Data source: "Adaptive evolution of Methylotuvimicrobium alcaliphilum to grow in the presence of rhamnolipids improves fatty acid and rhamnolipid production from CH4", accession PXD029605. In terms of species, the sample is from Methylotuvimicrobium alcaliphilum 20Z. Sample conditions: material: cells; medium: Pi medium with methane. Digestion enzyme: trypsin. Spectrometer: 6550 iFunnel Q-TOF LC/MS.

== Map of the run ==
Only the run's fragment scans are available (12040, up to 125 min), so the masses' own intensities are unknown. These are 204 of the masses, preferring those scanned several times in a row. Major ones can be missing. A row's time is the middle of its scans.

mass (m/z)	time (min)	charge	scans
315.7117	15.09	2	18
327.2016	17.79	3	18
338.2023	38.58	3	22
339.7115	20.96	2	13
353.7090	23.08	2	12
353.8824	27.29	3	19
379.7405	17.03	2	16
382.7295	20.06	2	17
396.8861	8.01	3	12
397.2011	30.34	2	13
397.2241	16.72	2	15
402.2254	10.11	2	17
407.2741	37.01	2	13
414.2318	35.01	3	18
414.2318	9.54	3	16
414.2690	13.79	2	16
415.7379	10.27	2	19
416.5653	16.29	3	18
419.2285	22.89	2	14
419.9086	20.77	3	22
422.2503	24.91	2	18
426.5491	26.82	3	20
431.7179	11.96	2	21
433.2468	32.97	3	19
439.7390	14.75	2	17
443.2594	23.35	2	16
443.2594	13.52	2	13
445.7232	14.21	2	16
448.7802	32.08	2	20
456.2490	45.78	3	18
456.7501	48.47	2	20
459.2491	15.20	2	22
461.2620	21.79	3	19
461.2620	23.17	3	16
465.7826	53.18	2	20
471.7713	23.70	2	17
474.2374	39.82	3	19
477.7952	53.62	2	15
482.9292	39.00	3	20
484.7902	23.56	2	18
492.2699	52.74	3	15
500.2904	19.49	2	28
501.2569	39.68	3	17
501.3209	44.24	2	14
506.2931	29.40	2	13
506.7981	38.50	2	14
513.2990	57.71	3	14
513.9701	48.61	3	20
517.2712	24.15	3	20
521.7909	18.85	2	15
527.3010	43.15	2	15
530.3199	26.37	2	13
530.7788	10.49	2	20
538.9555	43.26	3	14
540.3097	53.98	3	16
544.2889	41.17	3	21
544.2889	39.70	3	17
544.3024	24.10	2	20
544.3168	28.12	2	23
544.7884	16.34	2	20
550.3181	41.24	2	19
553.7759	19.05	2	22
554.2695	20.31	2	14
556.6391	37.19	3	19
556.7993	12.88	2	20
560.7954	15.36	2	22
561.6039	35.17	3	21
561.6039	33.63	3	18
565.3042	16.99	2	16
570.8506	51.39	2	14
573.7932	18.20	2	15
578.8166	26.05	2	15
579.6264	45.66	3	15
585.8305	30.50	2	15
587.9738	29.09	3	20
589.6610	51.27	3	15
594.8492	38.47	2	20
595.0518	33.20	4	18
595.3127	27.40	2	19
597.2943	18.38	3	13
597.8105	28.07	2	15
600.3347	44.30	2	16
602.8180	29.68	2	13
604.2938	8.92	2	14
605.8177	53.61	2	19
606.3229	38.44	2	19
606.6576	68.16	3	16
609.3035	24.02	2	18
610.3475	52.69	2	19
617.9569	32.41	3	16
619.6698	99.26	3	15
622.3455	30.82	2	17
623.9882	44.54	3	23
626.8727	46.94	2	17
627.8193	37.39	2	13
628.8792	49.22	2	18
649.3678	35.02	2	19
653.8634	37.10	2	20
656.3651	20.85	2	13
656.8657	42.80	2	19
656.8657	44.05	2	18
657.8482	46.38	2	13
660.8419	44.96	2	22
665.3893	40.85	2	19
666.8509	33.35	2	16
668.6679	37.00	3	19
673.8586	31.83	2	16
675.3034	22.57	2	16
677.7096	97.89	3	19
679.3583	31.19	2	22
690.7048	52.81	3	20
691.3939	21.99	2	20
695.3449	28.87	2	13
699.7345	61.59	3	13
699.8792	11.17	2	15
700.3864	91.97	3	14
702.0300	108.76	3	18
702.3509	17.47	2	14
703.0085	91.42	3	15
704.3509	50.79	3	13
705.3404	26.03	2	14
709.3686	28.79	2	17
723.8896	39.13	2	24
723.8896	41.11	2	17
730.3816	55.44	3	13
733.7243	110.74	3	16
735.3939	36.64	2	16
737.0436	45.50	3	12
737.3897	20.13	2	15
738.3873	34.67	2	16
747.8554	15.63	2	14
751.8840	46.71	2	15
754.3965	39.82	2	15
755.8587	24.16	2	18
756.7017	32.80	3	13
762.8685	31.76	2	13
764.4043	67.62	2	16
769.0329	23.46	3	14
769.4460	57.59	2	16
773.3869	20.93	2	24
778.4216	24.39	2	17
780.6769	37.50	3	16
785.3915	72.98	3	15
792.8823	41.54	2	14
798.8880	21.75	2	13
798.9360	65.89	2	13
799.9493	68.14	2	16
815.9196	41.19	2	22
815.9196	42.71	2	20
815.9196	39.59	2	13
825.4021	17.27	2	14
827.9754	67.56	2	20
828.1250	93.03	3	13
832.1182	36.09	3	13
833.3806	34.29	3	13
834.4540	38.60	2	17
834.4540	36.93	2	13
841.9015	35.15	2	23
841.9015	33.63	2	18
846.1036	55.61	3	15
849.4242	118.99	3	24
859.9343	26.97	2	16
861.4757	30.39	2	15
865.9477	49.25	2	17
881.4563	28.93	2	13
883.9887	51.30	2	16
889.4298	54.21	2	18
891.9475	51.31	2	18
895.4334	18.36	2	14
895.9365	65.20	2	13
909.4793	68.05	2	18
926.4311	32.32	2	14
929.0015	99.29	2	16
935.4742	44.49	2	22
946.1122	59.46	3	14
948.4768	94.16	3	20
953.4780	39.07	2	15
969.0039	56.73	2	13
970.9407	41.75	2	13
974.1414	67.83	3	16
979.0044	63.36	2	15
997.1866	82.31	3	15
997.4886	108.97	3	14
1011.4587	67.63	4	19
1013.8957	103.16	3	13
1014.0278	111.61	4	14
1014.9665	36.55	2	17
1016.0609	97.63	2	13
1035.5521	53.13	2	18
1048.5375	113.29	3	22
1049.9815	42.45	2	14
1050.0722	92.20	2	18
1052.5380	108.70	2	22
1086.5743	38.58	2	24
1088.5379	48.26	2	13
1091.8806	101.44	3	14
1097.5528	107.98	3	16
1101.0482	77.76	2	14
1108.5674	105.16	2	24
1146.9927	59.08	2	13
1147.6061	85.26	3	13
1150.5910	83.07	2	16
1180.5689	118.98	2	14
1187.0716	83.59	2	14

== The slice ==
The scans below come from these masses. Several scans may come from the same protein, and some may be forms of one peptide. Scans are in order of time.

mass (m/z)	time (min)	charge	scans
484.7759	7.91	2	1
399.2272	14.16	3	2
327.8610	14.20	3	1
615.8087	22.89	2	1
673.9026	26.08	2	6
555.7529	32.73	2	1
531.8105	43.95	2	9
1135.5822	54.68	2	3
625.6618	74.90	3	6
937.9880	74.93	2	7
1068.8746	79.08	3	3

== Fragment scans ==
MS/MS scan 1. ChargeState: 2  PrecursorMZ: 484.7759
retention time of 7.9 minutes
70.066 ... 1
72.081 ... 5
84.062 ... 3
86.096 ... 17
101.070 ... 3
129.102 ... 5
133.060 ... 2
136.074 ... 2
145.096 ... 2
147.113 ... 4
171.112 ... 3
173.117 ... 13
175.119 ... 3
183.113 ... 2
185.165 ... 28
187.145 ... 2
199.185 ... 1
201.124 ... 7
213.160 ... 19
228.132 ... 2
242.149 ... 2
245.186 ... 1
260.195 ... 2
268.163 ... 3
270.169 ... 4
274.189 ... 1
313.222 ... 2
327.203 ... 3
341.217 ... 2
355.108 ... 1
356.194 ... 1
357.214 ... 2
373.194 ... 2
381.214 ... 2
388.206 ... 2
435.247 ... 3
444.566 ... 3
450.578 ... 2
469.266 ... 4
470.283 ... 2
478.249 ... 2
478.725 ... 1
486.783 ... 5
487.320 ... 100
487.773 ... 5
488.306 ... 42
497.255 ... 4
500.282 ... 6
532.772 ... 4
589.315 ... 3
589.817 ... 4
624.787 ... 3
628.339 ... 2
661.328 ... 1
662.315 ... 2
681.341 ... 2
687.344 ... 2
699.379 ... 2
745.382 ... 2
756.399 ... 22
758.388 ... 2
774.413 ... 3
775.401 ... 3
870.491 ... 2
Peptide candidates:
1. VIGAQPEVR | 99%
What each peak is:
m/z 175.119: y1
m/z 274.189: y2
m/z 500.282: y4
m/z 628.339: y5
m/z 699.379: y6
m/z 756.399: y7
m/z 435.247: y8^2
m/z 213.160: b2
m/z 341.217: b4
m/z 185.165: a2
m/z 313.222: a4
m/z 242.149: internal IGA
m/z 70.066: Imm-P
m/z 72.081: Imm-V
m/z 86.096: Imm-L/I
m/z 101.070: Imm-Q

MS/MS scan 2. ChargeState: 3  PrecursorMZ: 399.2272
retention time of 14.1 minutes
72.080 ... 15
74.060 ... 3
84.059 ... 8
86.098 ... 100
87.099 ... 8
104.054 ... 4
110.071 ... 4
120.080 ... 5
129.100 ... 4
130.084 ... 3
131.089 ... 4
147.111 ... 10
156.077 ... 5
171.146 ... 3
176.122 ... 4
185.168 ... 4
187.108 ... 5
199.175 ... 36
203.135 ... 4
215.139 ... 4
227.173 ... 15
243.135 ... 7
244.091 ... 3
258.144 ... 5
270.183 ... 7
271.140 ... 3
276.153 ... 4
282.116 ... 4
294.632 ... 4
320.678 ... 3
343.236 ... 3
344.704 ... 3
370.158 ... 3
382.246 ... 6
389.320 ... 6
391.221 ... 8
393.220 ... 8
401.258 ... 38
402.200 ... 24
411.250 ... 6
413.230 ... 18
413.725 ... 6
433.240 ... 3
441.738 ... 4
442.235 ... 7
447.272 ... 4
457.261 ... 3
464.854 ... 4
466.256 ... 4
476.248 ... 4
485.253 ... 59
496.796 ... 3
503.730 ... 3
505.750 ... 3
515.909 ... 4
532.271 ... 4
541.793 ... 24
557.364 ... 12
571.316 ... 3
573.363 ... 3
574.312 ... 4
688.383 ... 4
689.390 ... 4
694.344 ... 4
Peptide candidates:
1. LLSGHDIAIEK | 99%
What each peak is:
m/z 147.111: y1
m/z 74.060: y1^2
m/z 276.153: y2
m/z 573.363: y5
m/z 688.383: y6
m/z 344.704: y6^2
m/z 413.230: y7^2
m/z 441.738: y8^2
m/z 485.253: y9^2
m/z 541.793: y10^2
m/z 227.173: b2
m/z 130.084: y1-NH3
m/z 258.144: y2-H2O
m/z 476.248: y9-H2O^2
m/z 393.220: parent-H2O^3
m/z 215.139: internal IE-CO
m/z 243.135: internal IE
m/z 86.098: Imm-L/I
m/z 110.071: Imm-H

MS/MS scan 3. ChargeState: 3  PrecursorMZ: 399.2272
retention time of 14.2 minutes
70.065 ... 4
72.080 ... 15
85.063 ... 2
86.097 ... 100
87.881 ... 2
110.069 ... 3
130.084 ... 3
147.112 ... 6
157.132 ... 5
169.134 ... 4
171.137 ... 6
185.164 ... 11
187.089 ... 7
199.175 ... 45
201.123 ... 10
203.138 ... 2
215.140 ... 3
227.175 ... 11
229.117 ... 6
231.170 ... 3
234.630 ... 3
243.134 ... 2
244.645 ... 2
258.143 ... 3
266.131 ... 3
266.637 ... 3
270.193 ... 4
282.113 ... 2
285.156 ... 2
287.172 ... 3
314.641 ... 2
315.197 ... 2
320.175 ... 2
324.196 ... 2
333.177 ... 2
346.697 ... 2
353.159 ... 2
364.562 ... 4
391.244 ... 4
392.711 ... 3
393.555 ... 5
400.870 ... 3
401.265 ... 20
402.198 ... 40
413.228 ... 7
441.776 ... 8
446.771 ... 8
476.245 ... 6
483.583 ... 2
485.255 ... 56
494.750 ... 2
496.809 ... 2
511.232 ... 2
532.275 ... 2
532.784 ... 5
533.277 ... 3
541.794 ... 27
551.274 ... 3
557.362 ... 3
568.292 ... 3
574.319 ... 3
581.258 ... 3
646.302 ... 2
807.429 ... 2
The same precursor as scan 2 and at about the same time. The peaks in common include that scan's b2, y1, y7^2, y9^2 and y10^2.
Peptide candidates:
1. LLSGHDIAIEK | 90%
What each peak is:
m/z 147.112: y1
m/z 413.228: y7^2
m/z 485.255: y9^2
m/z 541.794: y10^2
m/z 227.175: b2
m/z 807.429: b8
m/z 130.084: y1-NH3
m/z 258.143: y2-H2O
m/z 476.245: y9-H2O^2
m/z 532.784: y10-H2O^2
m/z 533.277: y10-NH3^2
m/z 393.555: parent-NH3^3
m/z 201.123: internal LS
m/z 215.140: internal IE-CO
m/z 229.117: internal DI
m/z 243.134: internal IE
m/z 86.097: Imm-L/I
m/z 110.069: Imm-H

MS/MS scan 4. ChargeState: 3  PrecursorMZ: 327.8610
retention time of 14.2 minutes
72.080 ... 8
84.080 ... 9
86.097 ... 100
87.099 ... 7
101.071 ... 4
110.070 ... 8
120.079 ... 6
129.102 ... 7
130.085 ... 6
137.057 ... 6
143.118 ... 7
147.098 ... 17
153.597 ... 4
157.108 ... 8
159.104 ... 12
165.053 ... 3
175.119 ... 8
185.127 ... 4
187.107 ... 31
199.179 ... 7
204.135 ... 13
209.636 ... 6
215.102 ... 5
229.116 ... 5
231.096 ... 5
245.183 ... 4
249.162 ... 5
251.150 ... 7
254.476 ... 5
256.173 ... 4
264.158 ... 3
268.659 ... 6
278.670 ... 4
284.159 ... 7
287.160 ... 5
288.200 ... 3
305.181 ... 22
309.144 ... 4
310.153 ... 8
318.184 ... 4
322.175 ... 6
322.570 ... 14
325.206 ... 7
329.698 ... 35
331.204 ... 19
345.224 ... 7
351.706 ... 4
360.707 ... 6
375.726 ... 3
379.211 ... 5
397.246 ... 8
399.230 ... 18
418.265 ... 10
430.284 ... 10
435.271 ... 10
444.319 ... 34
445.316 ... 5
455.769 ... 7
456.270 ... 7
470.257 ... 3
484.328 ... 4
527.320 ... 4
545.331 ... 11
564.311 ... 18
Peptide candidates:
1. ALHIEITGK | 99%
What each peak is:
m/z 204.135: y2
m/z 305.181: y3
m/z 418.265: y4
m/z 209.636: y4^2
m/z 399.230: y7^2
m/z 455.769: y8^2
m/z 185.127: b2
m/z 435.271: b4
m/z 564.311: b5
m/z 129.102: y1-H2O
m/z 130.085: y1-NH3
m/z 187.107: y2-NH3
m/z 84.080: Imm-K-NH3
m/z 86.097: Imm-L/I
m/z 110.070: Imm-H
m/z 87.099: Imm-L/I M+1
m/z 456.270: y8^2 M+1

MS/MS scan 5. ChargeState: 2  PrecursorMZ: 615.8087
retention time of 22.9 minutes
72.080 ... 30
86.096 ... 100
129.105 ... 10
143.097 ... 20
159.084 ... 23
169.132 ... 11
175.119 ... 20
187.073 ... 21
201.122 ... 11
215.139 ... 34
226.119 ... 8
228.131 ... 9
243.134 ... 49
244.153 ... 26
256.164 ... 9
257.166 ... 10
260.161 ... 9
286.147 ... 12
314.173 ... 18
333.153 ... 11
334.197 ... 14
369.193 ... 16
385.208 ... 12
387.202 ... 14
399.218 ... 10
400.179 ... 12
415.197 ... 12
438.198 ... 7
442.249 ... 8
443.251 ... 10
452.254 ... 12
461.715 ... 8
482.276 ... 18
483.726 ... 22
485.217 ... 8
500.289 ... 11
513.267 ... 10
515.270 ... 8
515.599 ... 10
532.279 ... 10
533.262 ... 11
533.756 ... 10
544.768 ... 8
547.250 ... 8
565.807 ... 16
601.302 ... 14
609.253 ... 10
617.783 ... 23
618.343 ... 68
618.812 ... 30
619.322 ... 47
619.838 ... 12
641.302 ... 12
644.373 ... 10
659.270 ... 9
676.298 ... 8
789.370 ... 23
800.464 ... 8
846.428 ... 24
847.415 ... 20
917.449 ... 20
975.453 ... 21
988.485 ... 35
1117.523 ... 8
Peptide candidates:
1. IEAAGAWELDR | 99%
What each peak is:
m/z 175.119: y1
m/z 532.279: y4
m/z 917.449: y8
m/z 988.485: y9
m/z 1117.523: y10
m/z 243.134: b2
m/z 314.173: b3
m/z 385.208: b4
m/z 513.267: b6
m/z 415.197: y7-NH3^2
m/z 215.139: a2
m/z 86.096: Imm-L/I

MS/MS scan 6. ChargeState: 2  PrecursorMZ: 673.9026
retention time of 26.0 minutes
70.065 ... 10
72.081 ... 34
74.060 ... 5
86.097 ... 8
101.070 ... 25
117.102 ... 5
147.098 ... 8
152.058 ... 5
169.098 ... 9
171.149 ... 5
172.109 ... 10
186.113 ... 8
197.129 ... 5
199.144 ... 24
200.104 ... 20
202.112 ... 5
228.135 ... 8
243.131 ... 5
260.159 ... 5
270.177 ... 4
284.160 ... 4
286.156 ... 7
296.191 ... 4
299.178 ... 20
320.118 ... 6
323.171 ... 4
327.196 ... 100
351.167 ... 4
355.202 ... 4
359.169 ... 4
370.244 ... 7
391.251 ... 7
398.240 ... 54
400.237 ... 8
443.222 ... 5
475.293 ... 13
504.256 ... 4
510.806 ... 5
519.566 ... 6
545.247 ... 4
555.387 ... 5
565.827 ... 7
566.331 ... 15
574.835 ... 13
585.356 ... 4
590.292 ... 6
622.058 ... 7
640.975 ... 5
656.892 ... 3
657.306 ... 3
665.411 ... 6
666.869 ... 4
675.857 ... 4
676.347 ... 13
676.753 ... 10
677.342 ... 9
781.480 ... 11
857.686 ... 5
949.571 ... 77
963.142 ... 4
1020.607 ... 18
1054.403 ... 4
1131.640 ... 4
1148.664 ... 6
Peptide candidates:
1. VVQAPAPEPVVLK | 90%
What each peak is:
m/z 555.387: y5
m/z 781.480: y7
m/z 391.251: y7^2
m/z 949.571: y9
m/z 475.293: y9^2
m/z 1020.607: y10
m/z 510.806: y10^2
m/z 1148.664: y11
m/z 574.835: y11^2
m/z 199.144: b2
m/z 398.240: b4
m/z 566.331: b6
m/z 1131.640: y11-NH3
m/z 565.827: y11-H2O^2
m/z 171.149: a2
m/z 370.244: a4
m/z 169.098: internal AP
m/z 172.109: internal QA-CO
m/z 197.129: internal PV
m/z 200.104: internal QA
m/z 228.135: internal VQ
m/z 70.065: Imm-P
m/z 72.081: Imm-V
m/z 86.097: Imm-L/I
m/z 101.070: Imm-Q

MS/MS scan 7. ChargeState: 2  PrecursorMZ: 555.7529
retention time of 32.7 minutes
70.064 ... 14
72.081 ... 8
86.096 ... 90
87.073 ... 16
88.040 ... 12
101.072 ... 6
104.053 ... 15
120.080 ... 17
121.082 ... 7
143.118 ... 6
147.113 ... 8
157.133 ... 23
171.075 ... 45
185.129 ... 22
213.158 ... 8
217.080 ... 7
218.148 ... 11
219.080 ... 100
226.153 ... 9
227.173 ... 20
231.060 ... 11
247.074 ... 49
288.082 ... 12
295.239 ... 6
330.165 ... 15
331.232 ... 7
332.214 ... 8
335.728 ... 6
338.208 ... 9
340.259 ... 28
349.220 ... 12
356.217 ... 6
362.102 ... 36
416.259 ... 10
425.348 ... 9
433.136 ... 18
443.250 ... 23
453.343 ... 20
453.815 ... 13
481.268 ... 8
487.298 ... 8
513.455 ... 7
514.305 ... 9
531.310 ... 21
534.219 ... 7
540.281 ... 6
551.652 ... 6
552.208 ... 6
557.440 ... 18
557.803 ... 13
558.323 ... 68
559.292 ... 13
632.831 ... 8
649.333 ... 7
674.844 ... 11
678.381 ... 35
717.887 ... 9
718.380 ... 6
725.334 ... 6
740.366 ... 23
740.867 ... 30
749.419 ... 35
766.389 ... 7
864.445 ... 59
Peptide candidates:
1. DMDAFAELAK | 90%
What each peak is:
m/z 147.113: y1
m/z 218.148: y2
m/z 331.232: y3
m/z 531.310: y5
m/z 678.381: y6
m/z 749.419: y7
m/z 864.445: y8
m/z 247.074: b2
m/z 362.102: b3
m/z 433.136: b4
m/z 443.250: y4-NH3
m/z 88.040: a1
m/z 219.080: a2
m/z 157.133: internal LA-CO
m/z 185.129: internal LA
m/z 86.096: Imm-L/I
m/z 104.053: Imm-M
m/z 120.080: Imm-F

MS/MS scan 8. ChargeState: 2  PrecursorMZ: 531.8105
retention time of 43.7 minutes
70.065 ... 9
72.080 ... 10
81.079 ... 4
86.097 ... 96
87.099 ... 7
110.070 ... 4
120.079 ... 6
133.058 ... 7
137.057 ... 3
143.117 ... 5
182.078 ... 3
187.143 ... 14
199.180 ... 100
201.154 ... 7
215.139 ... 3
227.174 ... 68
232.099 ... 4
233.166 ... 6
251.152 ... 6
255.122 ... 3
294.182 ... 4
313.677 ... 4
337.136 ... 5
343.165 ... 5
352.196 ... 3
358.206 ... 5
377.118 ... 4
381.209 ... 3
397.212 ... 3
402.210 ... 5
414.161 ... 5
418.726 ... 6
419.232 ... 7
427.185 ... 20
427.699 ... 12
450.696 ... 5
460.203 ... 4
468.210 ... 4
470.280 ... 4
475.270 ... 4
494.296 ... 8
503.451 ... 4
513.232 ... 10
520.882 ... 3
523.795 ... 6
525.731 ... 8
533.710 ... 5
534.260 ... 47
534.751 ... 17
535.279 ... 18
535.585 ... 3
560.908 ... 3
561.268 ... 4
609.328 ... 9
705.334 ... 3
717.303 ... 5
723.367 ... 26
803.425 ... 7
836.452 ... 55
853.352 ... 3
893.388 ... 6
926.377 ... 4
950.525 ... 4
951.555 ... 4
Peptide candidates:
1. LLINDLSFK | 99%
What each peak is:
m/z 294.182: y2
m/z 381.209: y3
m/z 494.296: y4
m/z 609.328: y5
m/z 723.367: y6
m/z 836.452: y7
m/z 418.726: y7^2
m/z 475.270: y8^2
m/z 227.174: b2
m/z 199.180: a2
m/z 86.097: Imm-L/I
m/z 120.079: Imm-F
m/z 87.099: Imm-L/I M+1

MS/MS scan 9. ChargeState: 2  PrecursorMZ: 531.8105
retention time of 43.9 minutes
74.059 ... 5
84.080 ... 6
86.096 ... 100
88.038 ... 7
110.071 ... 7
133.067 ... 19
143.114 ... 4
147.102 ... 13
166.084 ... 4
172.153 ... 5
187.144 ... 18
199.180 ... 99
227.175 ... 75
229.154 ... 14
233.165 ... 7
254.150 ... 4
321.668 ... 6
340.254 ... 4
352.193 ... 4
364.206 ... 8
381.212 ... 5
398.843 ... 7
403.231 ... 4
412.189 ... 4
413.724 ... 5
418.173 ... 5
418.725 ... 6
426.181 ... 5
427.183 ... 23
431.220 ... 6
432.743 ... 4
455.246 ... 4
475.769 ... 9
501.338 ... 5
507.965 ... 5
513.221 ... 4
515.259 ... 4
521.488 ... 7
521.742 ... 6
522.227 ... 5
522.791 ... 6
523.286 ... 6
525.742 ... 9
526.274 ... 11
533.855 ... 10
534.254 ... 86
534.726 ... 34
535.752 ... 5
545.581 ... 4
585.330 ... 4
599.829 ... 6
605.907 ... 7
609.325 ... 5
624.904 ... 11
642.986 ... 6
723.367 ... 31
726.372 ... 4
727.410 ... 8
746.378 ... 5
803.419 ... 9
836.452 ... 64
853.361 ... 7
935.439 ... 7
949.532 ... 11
The same precursor as scan 8 and at about the same time. Shared peaks include that scan's b2, y3, y5, y6, y7 and y7^2.
Peptide candidates:
1. LLINDLSFK | 99%
What each peak is:
m/z 381.212: y3
m/z 609.325: y5
m/z 723.367: y6
m/z 836.452: y7
m/z 418.725: y7^2
m/z 949.532: y8
m/z 227.175: b2
m/z 340.254: b3
m/z 199.180: a2
m/z 84.080: Imm-K-NH3
m/z 86.096: Imm-L/I
m/z 88.038: Imm-D

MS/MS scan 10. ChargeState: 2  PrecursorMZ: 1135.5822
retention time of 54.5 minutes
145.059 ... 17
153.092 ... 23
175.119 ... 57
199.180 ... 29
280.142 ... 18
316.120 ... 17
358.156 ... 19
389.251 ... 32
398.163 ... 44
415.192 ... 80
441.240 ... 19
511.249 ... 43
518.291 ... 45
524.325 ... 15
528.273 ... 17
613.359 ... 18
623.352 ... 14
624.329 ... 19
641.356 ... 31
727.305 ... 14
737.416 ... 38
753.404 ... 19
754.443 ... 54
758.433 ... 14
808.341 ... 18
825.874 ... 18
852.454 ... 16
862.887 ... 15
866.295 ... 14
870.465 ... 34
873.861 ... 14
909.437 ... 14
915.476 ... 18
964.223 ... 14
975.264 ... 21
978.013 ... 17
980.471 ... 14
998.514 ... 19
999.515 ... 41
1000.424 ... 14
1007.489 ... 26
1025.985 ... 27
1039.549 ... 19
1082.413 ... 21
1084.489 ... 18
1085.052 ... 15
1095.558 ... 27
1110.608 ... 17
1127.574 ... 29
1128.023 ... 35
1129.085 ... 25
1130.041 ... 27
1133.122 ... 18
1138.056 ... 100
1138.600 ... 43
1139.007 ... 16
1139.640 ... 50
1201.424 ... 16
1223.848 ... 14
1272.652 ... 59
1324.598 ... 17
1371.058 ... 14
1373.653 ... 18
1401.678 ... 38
Peptide candidates:
1. SGGNVLLLDEPTNDLDVETLR | 90%
What each peak is:
m/z 175.119: y1
m/z 389.251: y3
m/z 518.291: y4
m/z 1272.652: y11
m/z 1401.678: y12
m/z 978.013: y17^2
m/z 145.059: b2
m/z 316.120: b4
m/z 415.192: b5
m/z 528.273: b6
m/z 641.356: b7
m/z 754.443: b8
m/z 998.514: b10
m/z 1095.558: b11
m/z 398.163: b5-NH3
m/z 511.249: b6-NH3
m/z 623.352: b7-H2O
m/z 624.329: b7-NH3
m/z 737.416: b8-NH3
m/z 852.454: b9-NH3

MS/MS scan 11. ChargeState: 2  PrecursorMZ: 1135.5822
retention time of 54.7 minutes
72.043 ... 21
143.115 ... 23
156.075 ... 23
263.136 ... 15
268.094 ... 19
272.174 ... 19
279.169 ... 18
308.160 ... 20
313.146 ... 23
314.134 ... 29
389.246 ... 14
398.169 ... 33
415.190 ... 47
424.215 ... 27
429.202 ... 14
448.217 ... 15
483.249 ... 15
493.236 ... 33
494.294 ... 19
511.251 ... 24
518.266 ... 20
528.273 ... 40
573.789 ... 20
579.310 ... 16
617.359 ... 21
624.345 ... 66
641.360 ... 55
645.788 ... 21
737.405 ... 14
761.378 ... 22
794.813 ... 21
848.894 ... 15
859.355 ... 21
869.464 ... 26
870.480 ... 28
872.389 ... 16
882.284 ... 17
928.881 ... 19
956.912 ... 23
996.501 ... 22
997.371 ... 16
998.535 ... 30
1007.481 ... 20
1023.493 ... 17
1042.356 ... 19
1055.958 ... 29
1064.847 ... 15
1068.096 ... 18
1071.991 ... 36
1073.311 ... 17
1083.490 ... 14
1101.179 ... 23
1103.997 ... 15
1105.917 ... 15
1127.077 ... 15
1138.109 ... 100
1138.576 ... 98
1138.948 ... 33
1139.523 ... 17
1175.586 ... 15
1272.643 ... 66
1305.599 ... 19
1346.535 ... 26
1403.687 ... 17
Same precursor as scan 10 and at about the same time. Recurring here: that scan's b5, b6, b7, b10, y3 and y11.
Peptide candidates:
1. SGGNVLLLDEPTNDLDVETLR | 90%
What each peak is:
m/z 389.246: y3
m/z 617.359: y5
m/z 1175.586: y10
m/z 1272.643: y11
m/z 415.190: b5
m/z 528.273: b6
m/z 641.360: b7
m/z 869.464: b9
m/z 998.535: b10
m/z 398.169: b5-NH3
m/z 511.251: b6-NH3
m/z 624.345: b7-NH3
m/z 737.405: b8-NH3
m/z 1127.077: parent-NH3^2

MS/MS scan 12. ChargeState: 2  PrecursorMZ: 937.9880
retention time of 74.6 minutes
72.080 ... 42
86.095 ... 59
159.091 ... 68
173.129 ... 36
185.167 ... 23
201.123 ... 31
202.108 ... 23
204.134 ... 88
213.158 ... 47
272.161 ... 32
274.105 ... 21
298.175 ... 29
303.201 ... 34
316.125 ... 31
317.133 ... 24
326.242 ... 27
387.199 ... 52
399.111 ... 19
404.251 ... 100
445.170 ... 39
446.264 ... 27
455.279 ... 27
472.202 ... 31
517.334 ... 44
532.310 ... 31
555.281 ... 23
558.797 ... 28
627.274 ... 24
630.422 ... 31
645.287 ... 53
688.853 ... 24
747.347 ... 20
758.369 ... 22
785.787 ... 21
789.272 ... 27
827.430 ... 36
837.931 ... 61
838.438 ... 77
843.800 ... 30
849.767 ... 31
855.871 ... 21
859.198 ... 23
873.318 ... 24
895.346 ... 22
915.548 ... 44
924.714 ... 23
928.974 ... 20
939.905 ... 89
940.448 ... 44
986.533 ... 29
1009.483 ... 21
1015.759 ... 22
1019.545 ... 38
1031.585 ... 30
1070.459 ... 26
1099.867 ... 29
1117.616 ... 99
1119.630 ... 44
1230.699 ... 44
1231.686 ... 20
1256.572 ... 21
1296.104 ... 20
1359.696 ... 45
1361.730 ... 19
Peptide candidates:
1. TVWEEISDGLDIITVGK | 99%
What each peak is:
m/z 204.134: y2
m/z 303.201: y3
m/z 404.251: y4
m/z 517.334: y5
m/z 630.422: y6
m/z 915.548: y9
m/z 1117.616: y11
m/z 1230.699: y12
m/z 837.931: y15^2
m/z 201.123: b2
m/z 387.199: b3
m/z 645.287: b5
m/z 758.369: b6
m/z 627.274: b5-H2O
m/z 173.129: a2
m/z 928.974: parent-H2O^2
m/z 445.170: internal WEE
m/z 72.080: Imm-V
m/z 86.095: Imm-L/I
m/z 159.091: Imm-W
m/z 838.438: y15^2 M+1

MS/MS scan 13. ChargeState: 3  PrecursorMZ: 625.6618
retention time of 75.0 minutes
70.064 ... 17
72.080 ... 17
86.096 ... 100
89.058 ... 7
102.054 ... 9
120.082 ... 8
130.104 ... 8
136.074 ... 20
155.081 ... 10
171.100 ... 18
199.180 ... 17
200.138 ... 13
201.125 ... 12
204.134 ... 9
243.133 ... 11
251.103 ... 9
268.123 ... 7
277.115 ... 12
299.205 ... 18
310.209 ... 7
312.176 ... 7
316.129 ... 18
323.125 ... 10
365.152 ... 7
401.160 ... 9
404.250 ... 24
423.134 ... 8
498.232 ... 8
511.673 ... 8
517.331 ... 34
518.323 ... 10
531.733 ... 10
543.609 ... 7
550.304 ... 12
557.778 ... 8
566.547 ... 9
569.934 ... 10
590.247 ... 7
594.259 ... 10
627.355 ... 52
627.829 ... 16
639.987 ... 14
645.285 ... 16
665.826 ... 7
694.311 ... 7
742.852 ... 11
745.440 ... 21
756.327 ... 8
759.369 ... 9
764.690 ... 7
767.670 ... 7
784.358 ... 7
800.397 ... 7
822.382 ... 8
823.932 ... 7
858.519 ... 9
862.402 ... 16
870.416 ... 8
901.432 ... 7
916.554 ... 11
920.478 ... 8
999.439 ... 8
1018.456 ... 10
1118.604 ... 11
The same neutral mass as scan 12, in a different charge state and at about the same time. Shared peaks include scan 12's b2, b5, y2, y4 and y5.
Peptide candidates:
1. TVWEEISDGLDIITVGK | 90%
What each peak is:
m/z 204.134: y2
m/z 404.250: y4
m/z 517.331: y5
m/z 745.440: y7
m/z 858.519: y8
m/z 201.125: b2
m/z 645.285: b5
m/z 550.304: y11-H2O^2
m/z 498.232: b4-H2O
m/z 999.439: b9-H2O
m/z 72.080: Imm-V
m/z 86.096: Imm-L/I
m/z 102.054: Imm-E

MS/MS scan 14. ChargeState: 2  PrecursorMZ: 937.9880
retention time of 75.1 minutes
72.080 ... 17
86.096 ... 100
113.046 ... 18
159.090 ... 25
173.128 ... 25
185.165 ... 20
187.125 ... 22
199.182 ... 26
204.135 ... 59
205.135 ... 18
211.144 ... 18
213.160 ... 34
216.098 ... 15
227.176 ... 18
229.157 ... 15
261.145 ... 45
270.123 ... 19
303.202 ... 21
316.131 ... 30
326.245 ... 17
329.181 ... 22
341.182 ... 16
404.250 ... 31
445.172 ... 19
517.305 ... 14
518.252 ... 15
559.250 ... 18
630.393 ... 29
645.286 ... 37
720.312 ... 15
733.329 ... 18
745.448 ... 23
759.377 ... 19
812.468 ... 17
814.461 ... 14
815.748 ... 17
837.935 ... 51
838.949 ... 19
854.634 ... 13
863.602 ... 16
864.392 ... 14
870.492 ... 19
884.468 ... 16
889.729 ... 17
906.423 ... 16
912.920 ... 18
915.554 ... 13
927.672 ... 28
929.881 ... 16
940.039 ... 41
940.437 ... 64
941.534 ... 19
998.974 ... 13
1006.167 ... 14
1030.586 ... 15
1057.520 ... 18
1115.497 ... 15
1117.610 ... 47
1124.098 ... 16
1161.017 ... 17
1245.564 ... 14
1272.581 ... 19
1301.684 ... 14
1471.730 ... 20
Same precursor as scan 12 and at about the same time. The peaks in common include scan 12's b5, y2, y3, y4, y9, y11 and y15^2.
Peptide candidates:
1. TVWEEISDGLDIITVGK | 99%
What each peak is:
m/z 204.135: y2
m/z 303.202: y3
m/z 404.250: y4
m/z 745.448: y7
m/z 915.554: y9
m/z 1030.586: y10
m/z 1117.610: y11
m/z 837.935: y15^2
m/z 645.286: b5
m/z 1245.564: b11
m/z 1471.730: b13
m/z 173.128: a2
m/z 445.172: internal WEE
m/z 72.080: Imm-V
m/z 86.096: Imm-L/I
m/z 159.090: Imm-W
m/z 205.135: y2 M+1

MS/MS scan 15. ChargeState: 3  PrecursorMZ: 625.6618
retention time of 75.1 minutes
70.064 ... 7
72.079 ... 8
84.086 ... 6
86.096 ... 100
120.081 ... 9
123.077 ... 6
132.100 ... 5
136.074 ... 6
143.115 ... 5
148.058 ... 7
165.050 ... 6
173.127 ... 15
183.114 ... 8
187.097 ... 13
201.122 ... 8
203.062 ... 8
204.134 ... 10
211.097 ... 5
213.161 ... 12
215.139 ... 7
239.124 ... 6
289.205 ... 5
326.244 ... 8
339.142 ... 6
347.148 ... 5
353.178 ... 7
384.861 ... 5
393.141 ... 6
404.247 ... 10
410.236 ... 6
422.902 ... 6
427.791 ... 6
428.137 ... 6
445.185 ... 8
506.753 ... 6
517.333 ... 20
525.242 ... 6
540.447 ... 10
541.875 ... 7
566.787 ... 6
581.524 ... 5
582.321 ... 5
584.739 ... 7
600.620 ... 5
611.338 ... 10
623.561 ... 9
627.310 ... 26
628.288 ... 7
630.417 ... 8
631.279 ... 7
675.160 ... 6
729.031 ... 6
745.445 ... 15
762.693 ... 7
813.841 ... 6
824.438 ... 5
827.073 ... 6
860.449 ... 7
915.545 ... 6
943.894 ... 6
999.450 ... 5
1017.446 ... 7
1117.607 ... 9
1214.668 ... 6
The same precursor as scan 13 and at about the same time. The peaks in common include that scan's b2, y2, y4, y5 and y7.
Peptide candidates:
1. TVWEEISDGLDIITVGK | 99%
What each peak is:
m/z 204.134: y2
m/z 404.247: y4
m/z 517.333: y5
m/z 630.417: y6
m/z 745.445: y7
m/z 915.545: y9
m/z 1117.607: y11
m/z 201.122: b2
m/z 1017.446: b9
m/z 183.114: b2-H2O
m/z 999.450: b9-H2O
m/z 173.127: a2
m/z 72.079: Imm-V
m/z 86.096: Imm-L/I

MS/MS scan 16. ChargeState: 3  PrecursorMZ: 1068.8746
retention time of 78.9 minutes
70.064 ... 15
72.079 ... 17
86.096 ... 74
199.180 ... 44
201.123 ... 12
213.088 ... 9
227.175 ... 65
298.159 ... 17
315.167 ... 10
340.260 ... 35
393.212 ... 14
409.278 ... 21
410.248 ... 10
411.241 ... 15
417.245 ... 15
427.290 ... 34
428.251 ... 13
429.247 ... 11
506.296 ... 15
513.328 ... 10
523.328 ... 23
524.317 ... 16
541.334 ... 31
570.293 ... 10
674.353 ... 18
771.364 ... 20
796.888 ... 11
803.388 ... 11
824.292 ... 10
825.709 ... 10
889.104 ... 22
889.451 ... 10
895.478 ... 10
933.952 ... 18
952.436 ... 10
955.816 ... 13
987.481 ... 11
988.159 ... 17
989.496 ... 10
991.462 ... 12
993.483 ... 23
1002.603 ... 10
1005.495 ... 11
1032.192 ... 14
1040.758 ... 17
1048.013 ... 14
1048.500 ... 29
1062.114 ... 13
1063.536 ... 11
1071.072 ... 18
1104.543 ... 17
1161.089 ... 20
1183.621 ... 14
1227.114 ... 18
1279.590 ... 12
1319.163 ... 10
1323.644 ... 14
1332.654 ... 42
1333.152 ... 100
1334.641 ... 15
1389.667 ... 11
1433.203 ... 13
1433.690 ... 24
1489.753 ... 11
Peptide candidates:
1. LLLSNPDMLLLDEPTNHLDAESVAWLER | 90%
What each peak is:
m/z 417.245: y3
m/z 674.353: y5
m/z 989.496: y8
m/z 933.952: y16^2
m/z 991.462: y17^2
m/z 1048.013: y18^2
m/z 1104.543: y19^2
m/z 1161.089: y20^2
m/z 1332.654: y23^2
m/z 1389.667: y24^2
m/z 1433.203: y25^2
m/z 1489.753: y26^2
m/z 993.483: y26^3
m/z 227.175: b2
m/z 340.260: b3
m/z 427.290: b4
m/z 541.334: b5
m/z 1323.644: y23-H2O^2
m/z 409.278: b4-H2O
m/z 523.328: b5-H2O
m/z 524.317: b5-NH3
m/z 199.180: a2
m/z 201.123: internal LS
m/z 213.088: internal PD
m/z 315.167: internal LSN
m/z 428.251: internal LLSN
m/z 570.293: internal PDMLL
m/z 70.064: Imm-P
m/z 72.079: Imm-V
m/z 86.096: Imm-L/I
m/z 1333.152: y23^2 M+1

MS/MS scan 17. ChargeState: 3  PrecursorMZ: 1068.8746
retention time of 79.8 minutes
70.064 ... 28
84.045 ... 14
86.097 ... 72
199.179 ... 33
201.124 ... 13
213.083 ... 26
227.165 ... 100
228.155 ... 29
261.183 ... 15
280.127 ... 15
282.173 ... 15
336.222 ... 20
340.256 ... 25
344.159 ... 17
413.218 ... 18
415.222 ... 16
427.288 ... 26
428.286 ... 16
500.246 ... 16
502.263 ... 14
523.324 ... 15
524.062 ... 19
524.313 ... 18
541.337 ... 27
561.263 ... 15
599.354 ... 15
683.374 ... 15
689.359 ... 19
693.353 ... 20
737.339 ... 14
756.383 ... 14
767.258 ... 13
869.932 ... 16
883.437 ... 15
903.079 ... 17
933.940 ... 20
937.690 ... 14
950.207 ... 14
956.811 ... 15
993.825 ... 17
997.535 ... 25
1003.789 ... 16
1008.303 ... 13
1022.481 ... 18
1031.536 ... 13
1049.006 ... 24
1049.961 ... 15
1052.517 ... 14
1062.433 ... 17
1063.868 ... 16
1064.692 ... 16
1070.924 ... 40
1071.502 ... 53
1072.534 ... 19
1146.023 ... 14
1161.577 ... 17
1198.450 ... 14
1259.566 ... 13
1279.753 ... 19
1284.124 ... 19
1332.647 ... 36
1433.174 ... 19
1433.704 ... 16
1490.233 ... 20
Same precursor as scan 16. Shared peaks include that scan's b3, b4, b5, y16^2, y23^2 and y25^2.
Peptide candidates:
1. LLLSNPDMLLLDEPTNHLDAESVAWLER | 60%
What each peak is:
m/z 933.940: y16^2
m/z 1284.124: y22^2
m/z 1332.647: y23^2
m/z 1433.174: y25^2
m/z 340.256: b3
m/z 427.288: b4
m/z 541.337: b5
m/z 997.535: b9
m/z 523.324: b5-H2O
m/z 524.313: b5-NH3
m/z 199.179: a2
m/z 500.246: internal AWLE
m/z 683.374: internal PDMLLL
m/z 70.064: Imm-P
m/z 84.045: Imm-E-H2O
m/z 86.097: Imm-L/I

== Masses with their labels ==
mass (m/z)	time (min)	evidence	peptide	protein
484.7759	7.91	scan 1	VIGAQPEVR	mxaK
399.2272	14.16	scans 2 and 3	LLSGHDIAIEK	mxaK
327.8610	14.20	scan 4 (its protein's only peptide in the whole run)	ALHIEITGK	Cobyrinic acid ac-diamide synthase (G4SUB3) (rests on one peptide)
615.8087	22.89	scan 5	IEAAGAWELDR	ettA
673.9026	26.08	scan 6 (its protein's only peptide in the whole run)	VVQAPAPEPVVLK	DUF2760 domain-containing protein (G4STZ5) (rests on one peptide)
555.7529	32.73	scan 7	DMDAFAELAK	rplT
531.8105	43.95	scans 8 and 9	LLINDLSFK	ettA
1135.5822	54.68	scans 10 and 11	SGGNVLLLDEPTNDLDVETLR	ettA
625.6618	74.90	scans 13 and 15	TVWEEISDGLDIITVGK	ettA
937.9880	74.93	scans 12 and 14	TVWEEISDGLDIITVGK	ettA
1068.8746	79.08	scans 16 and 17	LLLSNPDMLLLDEPTNHLDAESVAWLER	ettA

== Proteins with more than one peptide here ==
- Scans 1, 2 and 3: 2 peptides of MxaK protein involved in methanol oxidation (mxaK, G4SV04). These scans cover residues 41-60 of its 186 residues.
- Scans 5, 8, 9, 10, 11, 12, 13, 14, 15 and 16: 5 peptides of Energy-dependent translational throttle protein EttA (ettA, G4T2Q2). These scans cover residues 168-178, 212-239, 373-381, 439-455 and 497-517 of its 590 residues. Scan 17 may belong here too.